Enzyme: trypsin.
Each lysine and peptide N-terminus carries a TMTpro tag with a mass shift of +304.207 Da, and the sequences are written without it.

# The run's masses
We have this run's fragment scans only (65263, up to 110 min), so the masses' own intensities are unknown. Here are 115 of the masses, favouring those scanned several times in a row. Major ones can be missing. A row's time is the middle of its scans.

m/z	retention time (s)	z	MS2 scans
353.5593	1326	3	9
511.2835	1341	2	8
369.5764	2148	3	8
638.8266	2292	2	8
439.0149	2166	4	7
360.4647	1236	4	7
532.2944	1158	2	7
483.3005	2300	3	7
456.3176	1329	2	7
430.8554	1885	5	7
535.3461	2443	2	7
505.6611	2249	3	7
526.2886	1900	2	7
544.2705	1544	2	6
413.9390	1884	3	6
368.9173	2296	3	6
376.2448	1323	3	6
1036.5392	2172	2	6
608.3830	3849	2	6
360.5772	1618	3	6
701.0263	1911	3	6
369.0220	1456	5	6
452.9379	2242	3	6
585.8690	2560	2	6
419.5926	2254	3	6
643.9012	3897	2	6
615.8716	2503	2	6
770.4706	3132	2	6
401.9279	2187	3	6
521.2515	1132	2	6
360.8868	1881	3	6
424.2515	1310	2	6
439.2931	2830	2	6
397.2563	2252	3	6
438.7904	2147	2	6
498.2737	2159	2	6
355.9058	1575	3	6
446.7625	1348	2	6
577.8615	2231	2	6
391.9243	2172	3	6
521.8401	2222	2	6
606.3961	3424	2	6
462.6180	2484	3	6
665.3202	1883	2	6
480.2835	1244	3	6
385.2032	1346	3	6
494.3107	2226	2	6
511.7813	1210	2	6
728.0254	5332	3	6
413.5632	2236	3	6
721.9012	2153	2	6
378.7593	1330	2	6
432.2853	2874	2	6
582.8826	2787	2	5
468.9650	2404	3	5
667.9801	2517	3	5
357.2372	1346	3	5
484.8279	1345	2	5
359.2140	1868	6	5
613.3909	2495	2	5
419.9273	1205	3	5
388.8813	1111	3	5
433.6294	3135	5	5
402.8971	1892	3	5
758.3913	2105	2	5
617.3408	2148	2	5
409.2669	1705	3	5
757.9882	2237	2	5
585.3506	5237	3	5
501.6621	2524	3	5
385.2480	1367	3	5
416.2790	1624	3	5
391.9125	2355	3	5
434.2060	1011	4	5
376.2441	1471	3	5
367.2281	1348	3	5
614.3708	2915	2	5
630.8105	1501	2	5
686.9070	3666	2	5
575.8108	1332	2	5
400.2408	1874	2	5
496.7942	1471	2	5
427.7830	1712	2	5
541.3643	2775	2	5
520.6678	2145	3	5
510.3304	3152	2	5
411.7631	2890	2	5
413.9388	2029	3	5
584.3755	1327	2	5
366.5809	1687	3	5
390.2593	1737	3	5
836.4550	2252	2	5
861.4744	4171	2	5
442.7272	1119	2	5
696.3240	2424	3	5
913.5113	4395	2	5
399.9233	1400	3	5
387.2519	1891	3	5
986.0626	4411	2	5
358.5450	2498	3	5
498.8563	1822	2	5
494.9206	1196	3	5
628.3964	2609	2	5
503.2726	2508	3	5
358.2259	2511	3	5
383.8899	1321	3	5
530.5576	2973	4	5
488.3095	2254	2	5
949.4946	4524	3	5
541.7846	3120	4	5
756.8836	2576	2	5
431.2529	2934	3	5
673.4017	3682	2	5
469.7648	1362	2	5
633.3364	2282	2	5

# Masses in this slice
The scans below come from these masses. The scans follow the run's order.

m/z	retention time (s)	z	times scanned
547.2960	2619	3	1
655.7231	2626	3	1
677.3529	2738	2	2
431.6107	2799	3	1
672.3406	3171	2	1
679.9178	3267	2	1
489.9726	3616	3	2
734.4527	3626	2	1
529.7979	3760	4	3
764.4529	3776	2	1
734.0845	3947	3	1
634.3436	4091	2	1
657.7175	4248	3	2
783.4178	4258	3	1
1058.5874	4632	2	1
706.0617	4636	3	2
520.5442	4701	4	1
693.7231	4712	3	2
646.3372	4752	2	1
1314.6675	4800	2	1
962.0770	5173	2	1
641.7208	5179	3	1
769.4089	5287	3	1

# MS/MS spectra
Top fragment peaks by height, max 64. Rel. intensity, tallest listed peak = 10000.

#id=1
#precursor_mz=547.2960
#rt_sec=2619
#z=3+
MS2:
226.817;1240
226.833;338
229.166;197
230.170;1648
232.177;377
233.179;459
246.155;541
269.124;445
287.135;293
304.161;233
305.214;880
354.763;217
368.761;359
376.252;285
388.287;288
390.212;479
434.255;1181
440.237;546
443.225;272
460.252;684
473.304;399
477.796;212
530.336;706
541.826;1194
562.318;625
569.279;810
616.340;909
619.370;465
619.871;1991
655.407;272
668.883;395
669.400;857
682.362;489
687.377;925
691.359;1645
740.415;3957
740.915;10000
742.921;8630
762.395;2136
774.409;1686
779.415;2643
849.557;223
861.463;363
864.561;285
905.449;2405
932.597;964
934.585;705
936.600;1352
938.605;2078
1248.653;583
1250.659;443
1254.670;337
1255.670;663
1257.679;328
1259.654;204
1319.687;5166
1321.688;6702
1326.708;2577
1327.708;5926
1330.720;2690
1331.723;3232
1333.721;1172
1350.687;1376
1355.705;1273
Fragment ions:
  305.214 cleaved tag
  376.252 b_1
  390.212 y_7++
  440.237 y_4
  562.318 b_3
  569.279 y_5
  682.362 y_6
  691.359 b_4
  762.395 b_5
  779.415 y_7
  861.463 b_6
Interpretation: AGEEAVPLEAGHR
ID confidence: 90%
Alternative assignments: -
Likely also present: KMSAGVGVER/3 at m/z 547.99, with y_2 304.161, y_4 460.252, y_6 616.340, y_7 687.377, y_8 774.409, y_9 905.449

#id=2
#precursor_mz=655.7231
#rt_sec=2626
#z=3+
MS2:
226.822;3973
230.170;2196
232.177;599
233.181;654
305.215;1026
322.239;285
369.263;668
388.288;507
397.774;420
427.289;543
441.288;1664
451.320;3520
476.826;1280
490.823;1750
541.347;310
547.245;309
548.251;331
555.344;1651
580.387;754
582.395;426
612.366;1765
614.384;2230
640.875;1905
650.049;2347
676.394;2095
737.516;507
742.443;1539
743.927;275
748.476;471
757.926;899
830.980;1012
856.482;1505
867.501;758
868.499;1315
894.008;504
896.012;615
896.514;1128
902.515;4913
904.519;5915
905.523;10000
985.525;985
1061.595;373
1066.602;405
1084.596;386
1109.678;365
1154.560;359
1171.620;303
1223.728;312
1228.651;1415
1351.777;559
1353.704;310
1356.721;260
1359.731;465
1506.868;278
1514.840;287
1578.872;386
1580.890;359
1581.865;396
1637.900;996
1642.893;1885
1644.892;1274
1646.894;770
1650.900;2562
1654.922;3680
Fragment ions:
  305.215 cleaved tag
  369.263 b_1++
  397.774 b_2++
  441.288 b_3++
  451.320 y_1
  490.823 b_4++
  555.344 b_5++
  612.366 b_6++
  614.384 y_2
  640.875 b_7++
  650.049 precursor-NH3+++
  676.394 b_8++
  737.516 b_1
  742.443 y_4
  757.926 b_9++
  856.482 y_5
  985.525 y_6
  1084.596 y_7
  1109.678 b_5
  1171.620 y_8
  1223.728 b_6
  1228.651 y_9
  1351.777 b_8
  1514.840 b_9
Interpretation: KGSVENGAYK
ID confidence: 99%
Alternative assignments: -

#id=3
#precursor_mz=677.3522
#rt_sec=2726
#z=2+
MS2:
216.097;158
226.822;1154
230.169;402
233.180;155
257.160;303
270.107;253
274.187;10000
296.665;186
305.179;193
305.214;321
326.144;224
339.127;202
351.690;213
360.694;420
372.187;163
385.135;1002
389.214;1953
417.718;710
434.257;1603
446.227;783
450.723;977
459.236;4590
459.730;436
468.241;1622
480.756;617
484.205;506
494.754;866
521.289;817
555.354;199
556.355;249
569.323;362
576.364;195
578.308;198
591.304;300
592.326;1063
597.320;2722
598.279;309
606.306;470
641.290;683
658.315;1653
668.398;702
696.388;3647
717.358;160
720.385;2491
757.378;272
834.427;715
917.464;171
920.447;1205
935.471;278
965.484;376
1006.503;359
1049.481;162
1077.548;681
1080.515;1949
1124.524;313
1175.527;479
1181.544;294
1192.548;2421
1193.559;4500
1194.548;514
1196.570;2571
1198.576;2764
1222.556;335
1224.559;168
Fragment ions:
  257.160 y_2-NH3
  270.107 int. PGD
  274.187 y_2
  305.214 cleaved tag
  372.187 y_3-NH3
  385.135 int. PGDD
  389.214 y_3
  434.257 b_1
  484.205 int. PGDDV
  569.323 a_2
  597.320 b_2
  641.290 y_6-NH3
  658.315 y_6
  668.398 a_3
  696.388 b_3
  757.378 y_7
  920.447 y_8
  965.484 b_6
  1080.515 b_7
Interpretation: EYVPGDDVR
ID confidence: 99%
Alternative assignments: -

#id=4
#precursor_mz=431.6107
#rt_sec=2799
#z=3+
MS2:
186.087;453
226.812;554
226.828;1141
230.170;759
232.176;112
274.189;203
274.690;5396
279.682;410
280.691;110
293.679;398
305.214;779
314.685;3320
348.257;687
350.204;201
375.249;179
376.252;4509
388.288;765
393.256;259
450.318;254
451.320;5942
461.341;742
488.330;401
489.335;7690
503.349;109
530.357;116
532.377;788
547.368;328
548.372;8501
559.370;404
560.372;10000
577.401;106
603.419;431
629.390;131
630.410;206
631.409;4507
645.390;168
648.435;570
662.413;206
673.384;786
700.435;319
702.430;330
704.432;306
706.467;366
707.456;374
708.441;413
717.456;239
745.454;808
Fragment ions:
  186.087 int. AN
  274.690 y_2++
  305.214 cleaved tag
  348.257 a_1
  376.252 b_1
  451.320 y_1
  461.341 a_2
  489.335 b_2
  532.377 a_3
  548.372 y_2
  560.372 b_3
  603.419 a_4
  631.409 b_4
  645.390 y_3-NH3
  662.413 y_3
  717.456 a_5
  745.454 b_5
Interpretation: ALAANPK
ID confidence: 99%
Alternative assignments: -

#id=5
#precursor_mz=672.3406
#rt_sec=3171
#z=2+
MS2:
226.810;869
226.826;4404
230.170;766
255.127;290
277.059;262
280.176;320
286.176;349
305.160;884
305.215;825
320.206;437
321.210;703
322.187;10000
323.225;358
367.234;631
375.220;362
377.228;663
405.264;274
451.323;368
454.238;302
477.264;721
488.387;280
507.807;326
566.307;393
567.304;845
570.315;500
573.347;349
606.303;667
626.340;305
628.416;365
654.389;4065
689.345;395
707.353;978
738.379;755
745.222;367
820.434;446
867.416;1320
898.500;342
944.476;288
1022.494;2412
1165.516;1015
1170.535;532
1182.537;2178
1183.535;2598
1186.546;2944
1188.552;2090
Fragment ions:
  305.160 y_2-NH3
  305.215 cleaved tag
  322.187 y_2
  477.264 b_2
  606.303 b_3
  689.345 b_4-H2O
  707.353 b_4
  738.379 y_6
  820.434 b_5
  867.416 y_7
  1022.494 b_7
Interpretation: GDETLSDFR
ID confidence: 99%
Alternative assignments: -

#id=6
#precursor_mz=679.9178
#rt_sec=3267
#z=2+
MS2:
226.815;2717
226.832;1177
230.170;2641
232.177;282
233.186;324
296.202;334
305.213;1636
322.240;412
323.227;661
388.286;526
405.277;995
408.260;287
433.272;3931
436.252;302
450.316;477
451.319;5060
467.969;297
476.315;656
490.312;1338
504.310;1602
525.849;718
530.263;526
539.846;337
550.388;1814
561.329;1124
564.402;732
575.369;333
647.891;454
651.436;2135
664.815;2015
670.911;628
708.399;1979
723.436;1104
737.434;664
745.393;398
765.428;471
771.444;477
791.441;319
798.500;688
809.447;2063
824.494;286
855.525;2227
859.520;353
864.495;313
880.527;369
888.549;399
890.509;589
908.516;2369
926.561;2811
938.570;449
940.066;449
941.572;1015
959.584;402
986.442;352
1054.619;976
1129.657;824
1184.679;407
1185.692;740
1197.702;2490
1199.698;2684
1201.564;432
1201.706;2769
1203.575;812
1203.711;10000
Fragment ions:
  305.213 cleaved tag
  405.277 a_1
  433.272 b_1
  451.319 y_1
  476.315 a_2
  504.310 b_2
  550.388 y_2
  561.329 b_3
  651.436 y_3
  670.911 precursor-H2O++
  708.399 b_4
  791.441 b_5-H2O
  798.500 y_4
  809.447 b_5
  855.525 y_5
  890.509 b_6-H2O
  908.516 b_6
  926.561 y_6
Interpretation: QAGFTVK
ID confidence: 99%
Alternative assignments: -

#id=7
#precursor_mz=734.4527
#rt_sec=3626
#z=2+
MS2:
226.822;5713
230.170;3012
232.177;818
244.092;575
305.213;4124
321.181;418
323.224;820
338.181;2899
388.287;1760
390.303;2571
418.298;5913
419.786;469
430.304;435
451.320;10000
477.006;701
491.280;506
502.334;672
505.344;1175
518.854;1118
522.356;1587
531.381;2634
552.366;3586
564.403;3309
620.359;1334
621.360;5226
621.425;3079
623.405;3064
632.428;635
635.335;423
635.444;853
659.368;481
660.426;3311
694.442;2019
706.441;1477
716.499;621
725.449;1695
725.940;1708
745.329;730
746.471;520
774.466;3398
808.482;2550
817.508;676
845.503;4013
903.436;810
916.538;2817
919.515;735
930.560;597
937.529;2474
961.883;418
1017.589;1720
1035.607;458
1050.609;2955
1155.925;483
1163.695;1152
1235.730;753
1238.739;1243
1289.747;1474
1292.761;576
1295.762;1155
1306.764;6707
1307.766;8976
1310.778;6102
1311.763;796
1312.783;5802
Fragment ions:
  244.092 int. EN
  305.213 cleaved tag
  390.303 a_1
  418.298 b_1
  451.320 y_1
  531.381 b_2
  552.366 y_2
  623.405 y_3
  632.428 a_3
  660.426 b_3
  694.442 y_4
  725.449 precursor-H2O++
  725.940 precursor-NH3++
  746.471 a_4
  774.466 b_4
  808.482 y_5
  817.508 a_5
  845.503 b_5
  916.538 b_6
  919.515 y_6-H2O
  937.529 y_6
  1017.589 b_7
  1050.609 y_7
Interpretation: LLENAATK
ID confidence: 99%
Alternative assignments: -

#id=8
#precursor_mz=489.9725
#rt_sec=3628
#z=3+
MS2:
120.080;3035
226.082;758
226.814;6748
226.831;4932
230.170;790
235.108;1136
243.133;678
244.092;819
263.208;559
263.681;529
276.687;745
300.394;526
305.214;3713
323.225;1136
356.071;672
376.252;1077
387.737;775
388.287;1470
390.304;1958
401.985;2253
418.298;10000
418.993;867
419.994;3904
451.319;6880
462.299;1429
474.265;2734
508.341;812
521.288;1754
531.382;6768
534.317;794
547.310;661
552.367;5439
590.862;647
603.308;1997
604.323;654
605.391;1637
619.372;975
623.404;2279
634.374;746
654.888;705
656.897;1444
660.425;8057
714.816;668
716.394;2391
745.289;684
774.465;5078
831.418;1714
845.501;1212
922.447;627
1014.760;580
Same neutral mass as scan 7, in a different charge state and at about the same time. The peaks in common include scan 7's b_1, b_2, b_3, b_4, b_5, y_1, y_2 and y_3.
Fragment ions:
  226.082 int. EN-H2O
  243.133 int. LE
  244.092 int. EN
  276.687 y_2++
  305.214 cleaved tag
  390.304 a_1
  418.298 b_1
  451.319 y_1
  531.382 b_2
  552.367 y_2
  605.391 y_3-H2O
  623.404 y_3
  660.425 b_3
  774.465 b_4
  845.501 b_5
Interpretation: LLENAATK
ID confidence: 99%
Alternative assignments: -

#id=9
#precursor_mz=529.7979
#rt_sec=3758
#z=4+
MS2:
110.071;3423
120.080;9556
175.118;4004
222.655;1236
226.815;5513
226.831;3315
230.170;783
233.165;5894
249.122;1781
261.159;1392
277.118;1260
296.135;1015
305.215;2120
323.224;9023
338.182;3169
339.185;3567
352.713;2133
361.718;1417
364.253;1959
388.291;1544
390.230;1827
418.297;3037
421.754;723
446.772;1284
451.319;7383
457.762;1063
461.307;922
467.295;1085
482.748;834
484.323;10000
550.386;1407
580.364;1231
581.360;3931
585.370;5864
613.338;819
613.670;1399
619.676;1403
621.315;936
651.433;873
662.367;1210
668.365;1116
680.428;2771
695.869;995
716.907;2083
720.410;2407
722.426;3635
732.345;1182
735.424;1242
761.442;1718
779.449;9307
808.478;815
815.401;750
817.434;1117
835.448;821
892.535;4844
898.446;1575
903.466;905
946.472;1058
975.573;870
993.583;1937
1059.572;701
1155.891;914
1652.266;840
Fragment ions:
  110.071 imm H
  120.080 imm F
  175.118 y_1
  249.122 int. FE-CO
  277.118 int. FE
  296.135 int. GHT
  305.215 cleaved tag
  352.713 y_6-H2O++
  361.718 y_6++
  390.230 y_7++
  418.297 b_1
  446.772 y_8++
  467.295 y_4-NH3
  484.323 y_4
  585.370 y_5
  722.426 y_6
  761.442 y_7-H2O
  779.449 y_7
  892.535 y_8
  975.573 y_9-H2O
  993.583 y_9
Interpretation: IFEDNSLTIGHTPLVR
ID confidence: 99%
Alternative assignments: -

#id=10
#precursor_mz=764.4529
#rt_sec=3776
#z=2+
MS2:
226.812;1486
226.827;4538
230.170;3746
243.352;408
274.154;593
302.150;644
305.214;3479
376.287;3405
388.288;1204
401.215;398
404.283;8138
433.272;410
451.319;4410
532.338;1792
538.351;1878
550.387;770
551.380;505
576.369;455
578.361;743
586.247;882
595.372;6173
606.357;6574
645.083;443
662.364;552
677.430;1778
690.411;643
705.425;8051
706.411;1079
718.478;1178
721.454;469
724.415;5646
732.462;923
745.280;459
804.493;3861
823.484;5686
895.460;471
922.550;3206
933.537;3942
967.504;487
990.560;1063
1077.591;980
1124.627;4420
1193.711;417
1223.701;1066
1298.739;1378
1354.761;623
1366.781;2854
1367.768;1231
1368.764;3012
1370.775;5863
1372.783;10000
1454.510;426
Fragment ions:
  274.154 int. W(ox)V-CO
  302.150 int. W(ox)V
  305.214 cleaved tag
  376.287 a_1
  401.215 int. W(ox)VV
  404.283 b_1
  451.319 y_1
  538.351 y_2
  578.361 a_2
  595.372 y_3
  606.357 b_2
  677.430 a_3
  705.425 b_3
  706.411 y_4-H2O
  724.415 y_4
  804.493 b_4
  823.484 y_5
  922.550 y_6
  933.537 b_5
  990.560 b_6
  1077.591 b_7
  1124.627 y_7
Interpretation: VW(ox)VVEGSK
ID confidence: 90%
Alternative assignments: -

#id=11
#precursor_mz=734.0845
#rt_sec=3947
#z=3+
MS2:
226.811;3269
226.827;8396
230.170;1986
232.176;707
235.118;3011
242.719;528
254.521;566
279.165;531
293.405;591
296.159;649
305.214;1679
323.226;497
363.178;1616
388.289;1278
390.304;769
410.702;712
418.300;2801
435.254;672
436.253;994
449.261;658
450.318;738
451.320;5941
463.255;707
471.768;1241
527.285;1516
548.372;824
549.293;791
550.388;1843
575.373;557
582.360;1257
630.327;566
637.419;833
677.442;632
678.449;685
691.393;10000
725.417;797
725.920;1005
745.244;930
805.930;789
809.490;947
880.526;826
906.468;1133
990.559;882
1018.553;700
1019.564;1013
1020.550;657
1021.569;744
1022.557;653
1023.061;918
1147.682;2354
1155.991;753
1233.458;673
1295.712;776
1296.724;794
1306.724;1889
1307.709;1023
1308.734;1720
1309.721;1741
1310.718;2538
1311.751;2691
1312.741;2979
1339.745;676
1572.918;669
Fragment ions:
  305.214 cleaved tag
  363.178 int. PHQ
  390.304 a_1
  418.300 b_1
  451.320 y_1
  463.255 b_6++
  527.285 b_7++
  548.372 a_3
  582.360 y_2
  691.393 b_4
  809.490 y_4
  880.526 y_5
  1147.682 y_8
Interpretation: LSADPHQPAVANLMK
ID confidence: 99%
Alternative assignments: -

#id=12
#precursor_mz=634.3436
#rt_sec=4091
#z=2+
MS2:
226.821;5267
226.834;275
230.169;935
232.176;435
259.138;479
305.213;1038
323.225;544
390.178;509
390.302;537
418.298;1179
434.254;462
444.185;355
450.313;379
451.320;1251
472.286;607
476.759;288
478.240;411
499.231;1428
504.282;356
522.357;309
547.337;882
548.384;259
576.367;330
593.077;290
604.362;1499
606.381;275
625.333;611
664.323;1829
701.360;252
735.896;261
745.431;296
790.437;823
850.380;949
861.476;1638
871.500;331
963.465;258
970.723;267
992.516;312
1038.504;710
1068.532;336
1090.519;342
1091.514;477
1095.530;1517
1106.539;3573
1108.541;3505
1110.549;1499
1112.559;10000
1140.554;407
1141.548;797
Fragment ions:
  259.138 y_2-NH3
  305.213 cleaved tag
  390.178 y_3-NH3
  390.302 a_1
  418.298 b_1
  444.185 int. GEWA
  478.240 y_4
  576.367 a_3
  604.362 b_3
  625.333 precursor-H2O++
  664.323 y_5
  790.437 b_4
  850.380 y_7
  861.476 b_5
  992.516 b_6
Interpretation: LGEWAMTR
ID confidence: 99%
Alternative assignments: -

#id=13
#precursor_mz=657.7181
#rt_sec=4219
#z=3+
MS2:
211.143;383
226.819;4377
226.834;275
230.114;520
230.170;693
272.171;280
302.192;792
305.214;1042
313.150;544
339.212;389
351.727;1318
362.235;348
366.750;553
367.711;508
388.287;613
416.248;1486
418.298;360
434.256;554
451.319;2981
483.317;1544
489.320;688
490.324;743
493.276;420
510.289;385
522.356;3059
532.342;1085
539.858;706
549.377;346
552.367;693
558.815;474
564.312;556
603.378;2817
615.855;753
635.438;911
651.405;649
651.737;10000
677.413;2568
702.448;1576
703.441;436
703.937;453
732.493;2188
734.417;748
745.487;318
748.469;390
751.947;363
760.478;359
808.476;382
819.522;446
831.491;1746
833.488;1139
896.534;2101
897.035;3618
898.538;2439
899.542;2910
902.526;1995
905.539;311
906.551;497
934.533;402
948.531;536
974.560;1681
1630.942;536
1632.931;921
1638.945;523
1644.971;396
Fragment ions:
  305.214 cleaved tag
  366.750 y_4++
  451.319 y_1
  522.356 y_2
  532.342 b_2
  603.378 b_3
  635.438 y_3
  702.448 b_4
  732.493 y_4
  819.522 y_5
  831.491 b_5
  902.526 b_6
  906.551 y_6
Interpretation: NIAVEAYSSPLAK
ID confidence: 98%
Alternative assignments: -

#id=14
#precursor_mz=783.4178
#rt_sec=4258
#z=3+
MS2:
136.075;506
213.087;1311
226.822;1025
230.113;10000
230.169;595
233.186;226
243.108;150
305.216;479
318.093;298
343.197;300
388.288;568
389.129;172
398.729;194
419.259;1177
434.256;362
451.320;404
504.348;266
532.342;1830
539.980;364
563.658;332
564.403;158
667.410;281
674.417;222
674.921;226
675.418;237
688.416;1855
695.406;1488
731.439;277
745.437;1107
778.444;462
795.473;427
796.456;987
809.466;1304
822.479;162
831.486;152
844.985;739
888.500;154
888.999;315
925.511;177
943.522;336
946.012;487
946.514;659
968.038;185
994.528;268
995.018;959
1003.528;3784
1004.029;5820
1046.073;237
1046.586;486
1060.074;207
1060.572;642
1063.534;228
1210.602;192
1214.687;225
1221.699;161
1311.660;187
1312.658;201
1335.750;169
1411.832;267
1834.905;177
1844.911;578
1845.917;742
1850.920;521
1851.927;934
Fragment ions:
  136.075 imm Y
  213.087 y_2-NH3
  230.113 y_2
  243.108 int. NQ
  305.216 cleaved tag
  318.093 int. SN(deam)D
  343.197 y_3
  389.129 int. ASN(deam)D
  419.259 b_1
  504.348 a_2
  532.342 b_2
  667.410 a_3
  688.416 b_6++
  695.406 b_3
  745.437 b_7++
  778.444 b_4-H2O
  795.473 int. TFKN
  796.456 b_4
  809.466 b_8++
  822.479 int. FKNQ
  844.985 b_9++
  888.500 b_10++
  888.999 b_10++ M+1
  925.511 b_5-H2O
  943.522 b_5
  946.012 b_11++
  946.514 b_11++ M+1
  994.528 b_12-H2O++
  995.018 b_12-NH3++
  1003.528 b_12++
  1004.029 b_12++ M+1
  1060.074 b_13++
Interpretation: NLYTFKNQASN(deam)DLPN
ID confidence: 98%
Alternative assignments: -

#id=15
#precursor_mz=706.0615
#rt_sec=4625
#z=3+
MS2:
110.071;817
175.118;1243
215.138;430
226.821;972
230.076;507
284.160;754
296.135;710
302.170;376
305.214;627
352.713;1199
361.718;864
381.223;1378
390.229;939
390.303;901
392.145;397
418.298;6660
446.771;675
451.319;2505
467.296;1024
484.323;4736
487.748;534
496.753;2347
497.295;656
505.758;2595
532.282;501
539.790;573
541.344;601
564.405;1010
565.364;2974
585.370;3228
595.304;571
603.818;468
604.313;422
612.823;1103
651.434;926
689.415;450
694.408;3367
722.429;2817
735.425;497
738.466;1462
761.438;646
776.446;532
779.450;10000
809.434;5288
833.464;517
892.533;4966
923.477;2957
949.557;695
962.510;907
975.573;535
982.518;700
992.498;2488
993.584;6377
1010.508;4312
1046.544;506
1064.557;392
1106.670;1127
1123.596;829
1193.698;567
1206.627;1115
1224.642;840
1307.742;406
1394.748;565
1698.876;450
Same neutral mass as scan 9, at another charge, but 14 min later. Shared peaks include scan 9's y_5, y_6, y_6++, y_7, y_7++, y_8, y_8++ and y_9.
Fragment ions:
  110.071 imm H
  175.118 y_1
  215.138 int. LT
  230.076 int. DN
  284.160 int. SLT-H2O
  296.135 int. GHT
  302.170 int. SLT
  305.214 cleaved tag
  352.713 y_6-H2O++
  361.718 y_6++
  381.223 y_7-H2O++
  390.229 y_7++
  390.303 a_1
  392.145 int. FED
  418.298 b_1
  446.771 y_8++
  467.296 y_4-NH3
  484.323 y_4
  497.295 y_9++
  565.364 b_2
  585.370 y_5
  694.408 b_3
  722.429 y_6
  761.438 y_7-H2O
  779.450 y_7
  809.434 b_4
  892.533 y_8
  923.477 b_5
  975.573 y_9-H2O
  982.518 a_6
  992.498 b_6-H2O
  993.584 y_9
  1010.508 b_6
  1106.670 y_10
  1123.596 b_7
  1193.698 y_11
  1206.627 b_8-H2O
  1224.642 b_8
  1307.742 y_12
  1394.748 b_10
  1698.876 y_15
Interpretation: IFEDNSLTIGHTPLVR
ID confidence: 99%
Alternative assignments: -
Likely also present: IPSSSGETLSLSSLK/3 at m/z 705.41, with y_1 451.319, y_2 564.405, y_3 651.434, b_4 689.415, y_4 738.466, b_5 776.446, b_6 833.464, b_7 962.510

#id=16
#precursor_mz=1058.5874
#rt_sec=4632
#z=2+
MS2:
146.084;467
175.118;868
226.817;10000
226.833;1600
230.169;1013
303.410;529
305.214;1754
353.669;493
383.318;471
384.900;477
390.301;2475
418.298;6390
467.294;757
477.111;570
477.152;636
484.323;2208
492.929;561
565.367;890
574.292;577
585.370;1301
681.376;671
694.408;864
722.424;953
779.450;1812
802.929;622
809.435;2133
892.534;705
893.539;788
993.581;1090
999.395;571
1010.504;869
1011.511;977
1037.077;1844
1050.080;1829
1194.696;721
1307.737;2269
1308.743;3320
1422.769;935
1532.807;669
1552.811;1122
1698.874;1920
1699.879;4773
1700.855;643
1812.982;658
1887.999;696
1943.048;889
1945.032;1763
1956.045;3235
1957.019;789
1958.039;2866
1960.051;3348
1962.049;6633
Same neutral mass as scan 9, at another charge, but 15 min later. Recurring here: scan 9's b_1, y_1, y_4, y_5, y_6, y_7, y_8 and y_9.
Fragment ions:
  175.118 y_1
  305.214 cleaved tag
  390.301 a_1
  418.298 b_1
  467.294 y_4-NH3
  484.323 y_4
  565.367 b_2
  585.370 y_5
  694.408 b_3
  722.424 y_6
  779.450 y_7
  809.435 b_4
  892.534 y_8
  893.539 y_8 M+1
  993.581 y_9
  1010.504 b_6
  1011.511 b_6 M+1
  1050.080 precursor-NH3++
  1307.737 y_12
  1308.743 y_12 M+1
  1422.769 y_13
  1698.874 y_15
Interpretation: IFEDNSLTIGHTPLVR
ID confidence: 99%
Alternative assignments: -

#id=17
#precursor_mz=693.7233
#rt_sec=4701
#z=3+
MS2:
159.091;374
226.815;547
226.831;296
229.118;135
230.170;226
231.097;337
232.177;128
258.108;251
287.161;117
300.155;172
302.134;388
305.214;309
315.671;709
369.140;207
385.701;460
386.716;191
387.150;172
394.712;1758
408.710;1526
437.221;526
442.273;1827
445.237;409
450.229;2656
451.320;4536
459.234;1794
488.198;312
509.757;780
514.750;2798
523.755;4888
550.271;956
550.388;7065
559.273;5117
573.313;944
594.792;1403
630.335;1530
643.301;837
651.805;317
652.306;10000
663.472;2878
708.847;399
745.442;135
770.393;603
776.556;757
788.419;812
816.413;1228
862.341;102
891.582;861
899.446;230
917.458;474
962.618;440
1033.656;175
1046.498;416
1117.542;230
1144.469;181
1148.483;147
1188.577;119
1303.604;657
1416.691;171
Fragment ions:
  159.091 imm W
  229.118 int. DL
  231.097 int. TE
  258.108 int. AAD
  287.161 b_2++
  300.155 int. ADL
  302.134 int. TEA
  305.214 cleaved tag
  315.671 b_3++
  387.150 int. EAAD
  408.710 b_4++
  442.273 b_1
  450.229 b_5-H2O++
  451.320 y_1
  459.234 b_5++
  514.750 b_6-H2O++
  523.755 b_6++
  550.271 b_7-H2O++
  550.388 y_2
  559.273 b_7++
  573.313 b_2
  594.792 b_8++
  630.335 b_3
  643.301 b_9-H2O++
  652.306 b_9++
  663.472 y_3
  708.847 b_10++
  776.556 y_4
  788.419 a_4
  816.413 b_4
  891.582 y_5
  899.446 b_5-H2O
  917.458 b_5
  962.618 y_6
  1033.656 y_7
  1046.498 b_6
  1117.542 b_7
  1188.577 b_8
  1303.604 b_9
  1416.691 b_10
Interpretation: HMGWTEAADLIVK
ID confidence: 99%
Alternative assignments: -

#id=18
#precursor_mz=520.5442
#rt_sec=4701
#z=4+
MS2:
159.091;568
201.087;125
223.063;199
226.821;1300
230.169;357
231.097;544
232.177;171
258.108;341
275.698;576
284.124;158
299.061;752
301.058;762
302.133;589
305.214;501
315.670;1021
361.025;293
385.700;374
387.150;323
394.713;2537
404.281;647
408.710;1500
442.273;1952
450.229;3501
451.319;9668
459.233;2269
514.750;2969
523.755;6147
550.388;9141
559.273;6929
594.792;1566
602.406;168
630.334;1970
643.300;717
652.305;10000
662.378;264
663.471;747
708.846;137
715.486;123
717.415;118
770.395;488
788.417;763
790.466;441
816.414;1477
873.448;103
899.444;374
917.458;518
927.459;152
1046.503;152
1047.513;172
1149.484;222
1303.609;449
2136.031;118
Same neutral mass as scan 17, at another charge and at about the same time. The peaks in common include that scan's b_7++, b_8++, b_9, b_9++, b_10++, y_1, y_2 and y_3.
Fragment ions:
  159.091 imm W
  201.087 int. EA
  231.097 int. TE
  258.108 int. AAD
  275.698 y_2++
  284.124 int. TEA-H2O
  302.133 int. TEA
  305.214 cleaved tag
  315.670 b_3++
  387.150 int. EAAD
  408.710 b_4++
  442.273 b_1
  450.229 b_5-H2O++
  451.319 y_1
  459.233 b_5++
  514.750 b_6-H2O++
  523.755 b_6++
  550.388 y_2
  559.273 b_7++
  594.792 b_8++
  630.334 b_3
  643.300 b_9-H2O++
  652.305 b_9++
  663.471 y_3
  708.846 b_10++
  788.417 a_4
  816.414 b_4
  899.444 b_5-H2O
  917.458 b_5
  1046.503 b_6
  1047.513 b_6 M+1
  1303.609 b_9
Interpretation: HMGWTEAADLIVK
ID confidence: 99%
Alternative assignments: -

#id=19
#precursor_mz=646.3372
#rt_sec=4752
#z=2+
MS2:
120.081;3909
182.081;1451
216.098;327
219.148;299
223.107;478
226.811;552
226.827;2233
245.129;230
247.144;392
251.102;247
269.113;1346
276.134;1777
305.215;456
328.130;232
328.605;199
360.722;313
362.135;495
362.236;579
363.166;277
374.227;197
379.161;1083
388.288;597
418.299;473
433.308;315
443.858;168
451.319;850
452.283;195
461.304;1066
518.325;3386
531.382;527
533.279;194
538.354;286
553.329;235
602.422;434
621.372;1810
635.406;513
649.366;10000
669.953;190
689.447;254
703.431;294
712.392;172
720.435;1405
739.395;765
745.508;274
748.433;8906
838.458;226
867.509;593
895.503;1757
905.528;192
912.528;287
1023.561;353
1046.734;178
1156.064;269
Fragment ions:
  120.081 imm F
  182.081 y_1
  216.098 int. QS
  219.148 int. VF-CO
  247.144 int. VF
  251.102 y_2-H2O
  269.113 y_2
  276.134 int. FQ
  305.215 cleaved tag
  362.236 b_1
  363.166 int. FQS
  379.161 y_3-H2O
  433.308 a_2
  461.304 b_2
  518.325 b_3
  621.372 a_4
  649.366 b_4
  720.435 a_5
  748.433 b_5
  867.509 a_6
  895.503 b_6
  1023.561 b_7
Interpretation: GVGMVFQSY
ID confidence: 99%
Alternative assignments: -

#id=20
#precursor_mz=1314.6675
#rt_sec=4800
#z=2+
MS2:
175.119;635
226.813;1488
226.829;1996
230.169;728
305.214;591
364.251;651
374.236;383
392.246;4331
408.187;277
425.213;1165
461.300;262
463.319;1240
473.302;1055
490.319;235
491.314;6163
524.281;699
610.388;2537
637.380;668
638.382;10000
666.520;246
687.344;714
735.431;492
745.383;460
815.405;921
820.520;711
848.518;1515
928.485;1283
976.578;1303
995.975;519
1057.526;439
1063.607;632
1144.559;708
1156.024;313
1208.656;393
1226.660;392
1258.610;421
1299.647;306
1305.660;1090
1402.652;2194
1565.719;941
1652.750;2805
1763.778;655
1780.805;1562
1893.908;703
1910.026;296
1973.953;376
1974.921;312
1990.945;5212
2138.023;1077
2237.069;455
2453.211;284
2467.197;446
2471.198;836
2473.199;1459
Fragment ions:
  175.119 y_1
  305.214 cleaved tag
  364.251 a_1
  392.246 b_1
  408.187 y_3-NH3
  425.213 y_3
  463.319 a_2
  473.302 b_2-H2O
  491.314 b_2
  524.281 y_4
  610.388 a_3
  638.382 b_3
  687.344 y_5
  735.431 b_4
  815.405 y_6
  820.520 a_5
  848.518 b_5
  928.485 y_7
  976.578 b_6
  995.975 y_17++
  1057.526 y_8
  1063.607 b_7
  1144.559 y_9
  1208.656 b_8-H2O
  1226.660 b_8
  1258.610 y_10
  1305.660 precursor-H2O++
  1402.652 y_12
  1565.719 y_13
  1652.750 y_14
  1763.778 y_15-NH3
  1780.805 y_15
  1893.908 y_16
  1990.945 y_17
  2138.023 y_18
  2237.069 y_19
Interpretation: SVFPIQSYSGNSELQYVSYR
ID confidence: 99%
Alternative assignments: -

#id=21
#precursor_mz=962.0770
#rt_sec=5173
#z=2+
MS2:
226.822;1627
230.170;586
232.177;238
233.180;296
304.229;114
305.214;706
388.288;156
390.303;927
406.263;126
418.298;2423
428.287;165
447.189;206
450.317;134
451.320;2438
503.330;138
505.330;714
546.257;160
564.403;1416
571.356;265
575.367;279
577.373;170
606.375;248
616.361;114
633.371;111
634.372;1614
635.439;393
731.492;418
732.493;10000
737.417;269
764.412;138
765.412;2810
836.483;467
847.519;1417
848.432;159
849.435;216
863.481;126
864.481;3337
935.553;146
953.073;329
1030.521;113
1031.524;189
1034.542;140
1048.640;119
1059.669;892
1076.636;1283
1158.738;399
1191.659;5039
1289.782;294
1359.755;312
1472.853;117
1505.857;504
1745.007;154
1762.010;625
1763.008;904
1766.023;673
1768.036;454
Fragment ions:
  305.214 cleaved tag
  390.303 a_1
  418.298 b_1
  447.189 int. SEMV
  451.320 y_1
  505.330 b_2
  564.403 y_2
  571.356 y_8-NH3++
  606.375 a_3
  616.361 b_3-H2O
  634.372 b_3
  635.439 y_3
  732.493 y_4
  737.417 a_4
  765.412 b_4
  836.483 a_5
  847.519 y_5
  864.481 b_5
  953.073 precursor-H2O++
  1048.640 a_7
  1059.669 y_7
  1076.636 b_7
  1158.738 y_8
  1191.659 b_8
  1289.782 y_9
  1359.755 b_10
  1505.857 y_11
Interpretation: ISEMVVLDPALK
ID confidence: 99%
Alternative assignments: -

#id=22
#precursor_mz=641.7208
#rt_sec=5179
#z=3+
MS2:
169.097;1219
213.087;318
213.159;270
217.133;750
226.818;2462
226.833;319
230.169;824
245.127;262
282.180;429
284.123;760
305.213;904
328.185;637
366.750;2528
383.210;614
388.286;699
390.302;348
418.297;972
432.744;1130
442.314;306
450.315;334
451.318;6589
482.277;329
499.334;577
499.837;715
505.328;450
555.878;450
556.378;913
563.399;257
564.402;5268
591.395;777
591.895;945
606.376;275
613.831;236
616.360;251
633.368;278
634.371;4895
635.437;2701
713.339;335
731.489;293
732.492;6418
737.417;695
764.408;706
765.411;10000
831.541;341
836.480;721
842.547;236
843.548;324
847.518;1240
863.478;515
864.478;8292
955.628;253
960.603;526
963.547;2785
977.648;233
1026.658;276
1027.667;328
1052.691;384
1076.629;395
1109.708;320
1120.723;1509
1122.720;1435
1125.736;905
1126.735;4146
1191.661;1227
The same neutral mass as scan 21, in a different charge state and at about the same time. Shared peaks include that scan's b_5, b_7, b_8, y_1, y_2, y_3, y_4 and y_5.
Fragment ions:
  169.097 int. PA
  213.087 int. DP
  213.159 int. VL
  282.180 int. PAL
  284.123 int. DPA
  305.213 cleaved tag
  328.185 int. VLD
  366.750 y_4++
  390.302 a_1
  418.297 b_1
  451.318 y_1
  505.328 b_2
  564.402 y_2
  606.376 a_3
  616.360 b_3-H2O
  634.371 b_3
  635.437 y_3
  732.492 y_4
  737.417 a_4
  765.411 b_4
  836.480 a_5
  847.518 y_5
  864.478 b_5
  960.603 y_6
  963.547 b_6
  1076.629 b_7
  1191.661 b_8
Interpretation: ISEMVVLDPALK
ID confidence: 99%
Alternative assignments: -

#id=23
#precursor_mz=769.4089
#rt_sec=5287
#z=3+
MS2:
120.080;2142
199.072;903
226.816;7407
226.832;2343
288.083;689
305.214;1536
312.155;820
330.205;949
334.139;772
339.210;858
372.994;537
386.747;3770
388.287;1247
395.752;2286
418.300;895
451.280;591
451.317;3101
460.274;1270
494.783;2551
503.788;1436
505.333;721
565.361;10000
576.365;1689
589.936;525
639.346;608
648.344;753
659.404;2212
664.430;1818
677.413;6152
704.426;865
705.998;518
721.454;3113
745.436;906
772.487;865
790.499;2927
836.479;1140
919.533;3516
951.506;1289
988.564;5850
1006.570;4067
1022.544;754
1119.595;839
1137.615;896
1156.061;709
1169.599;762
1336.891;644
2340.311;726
Fragment ions:
  120.080 imm F
  288.083 int. DDG
  305.214 cleaved tag
  334.139 int. FAD
  418.300 b_1
  451.317 y_1
  505.333 b_2
  565.361 y_2
  576.365 b_3
  659.404 b_4-H2O
  664.430 y_3
  677.413 b_4
  704.426 y_4-NH3
  721.454 y_4
  772.487 b_5-H2O
  790.499 b_5
  836.479 y_5
  919.533 b_6
  951.506 y_6
  988.564 b_7-H2O
  1006.570 b_7
  1022.544 y_7
  1119.595 b_8-H2O
  1137.615 b_8
  1169.599 y_8
Interpretation: LSATLESMFADDGVNK
ID confidence: 99%
Alternative assignments: -

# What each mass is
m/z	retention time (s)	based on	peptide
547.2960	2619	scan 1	AGEEAVPLEAGHR
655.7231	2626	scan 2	KGSVENGAYK
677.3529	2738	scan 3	EYVPGDDVR
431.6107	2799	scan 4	ALAANPK
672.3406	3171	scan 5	GDETLSDFR
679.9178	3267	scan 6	QAGFTVK
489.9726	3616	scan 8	LLENAATK
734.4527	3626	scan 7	LLENAATK
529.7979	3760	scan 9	IFEDNSLTIGHTPLVR
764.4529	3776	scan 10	VW(ox)VVEGSK
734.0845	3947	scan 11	LSADPHQPAVANLMK
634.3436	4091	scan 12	LGEWAMTR
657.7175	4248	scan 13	NIAVEAYSSPLAK
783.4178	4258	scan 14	NLYTFKNQASN(deam)DLPN
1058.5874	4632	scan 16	IFEDNSLTIGHTPLVR
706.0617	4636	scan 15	IFEDNSLTIGHTPLVR
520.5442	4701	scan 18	HMGWTEAADLIVK
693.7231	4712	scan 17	HMGWTEAADLIVK
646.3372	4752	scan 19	GVGMVFQSY
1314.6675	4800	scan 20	SVFPIQSYSGNSELQYVSYR
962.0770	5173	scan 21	ISEMVVLDPALK
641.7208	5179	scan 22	ISEMVVLDPALK
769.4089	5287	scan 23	LSATLESMFADDGVNK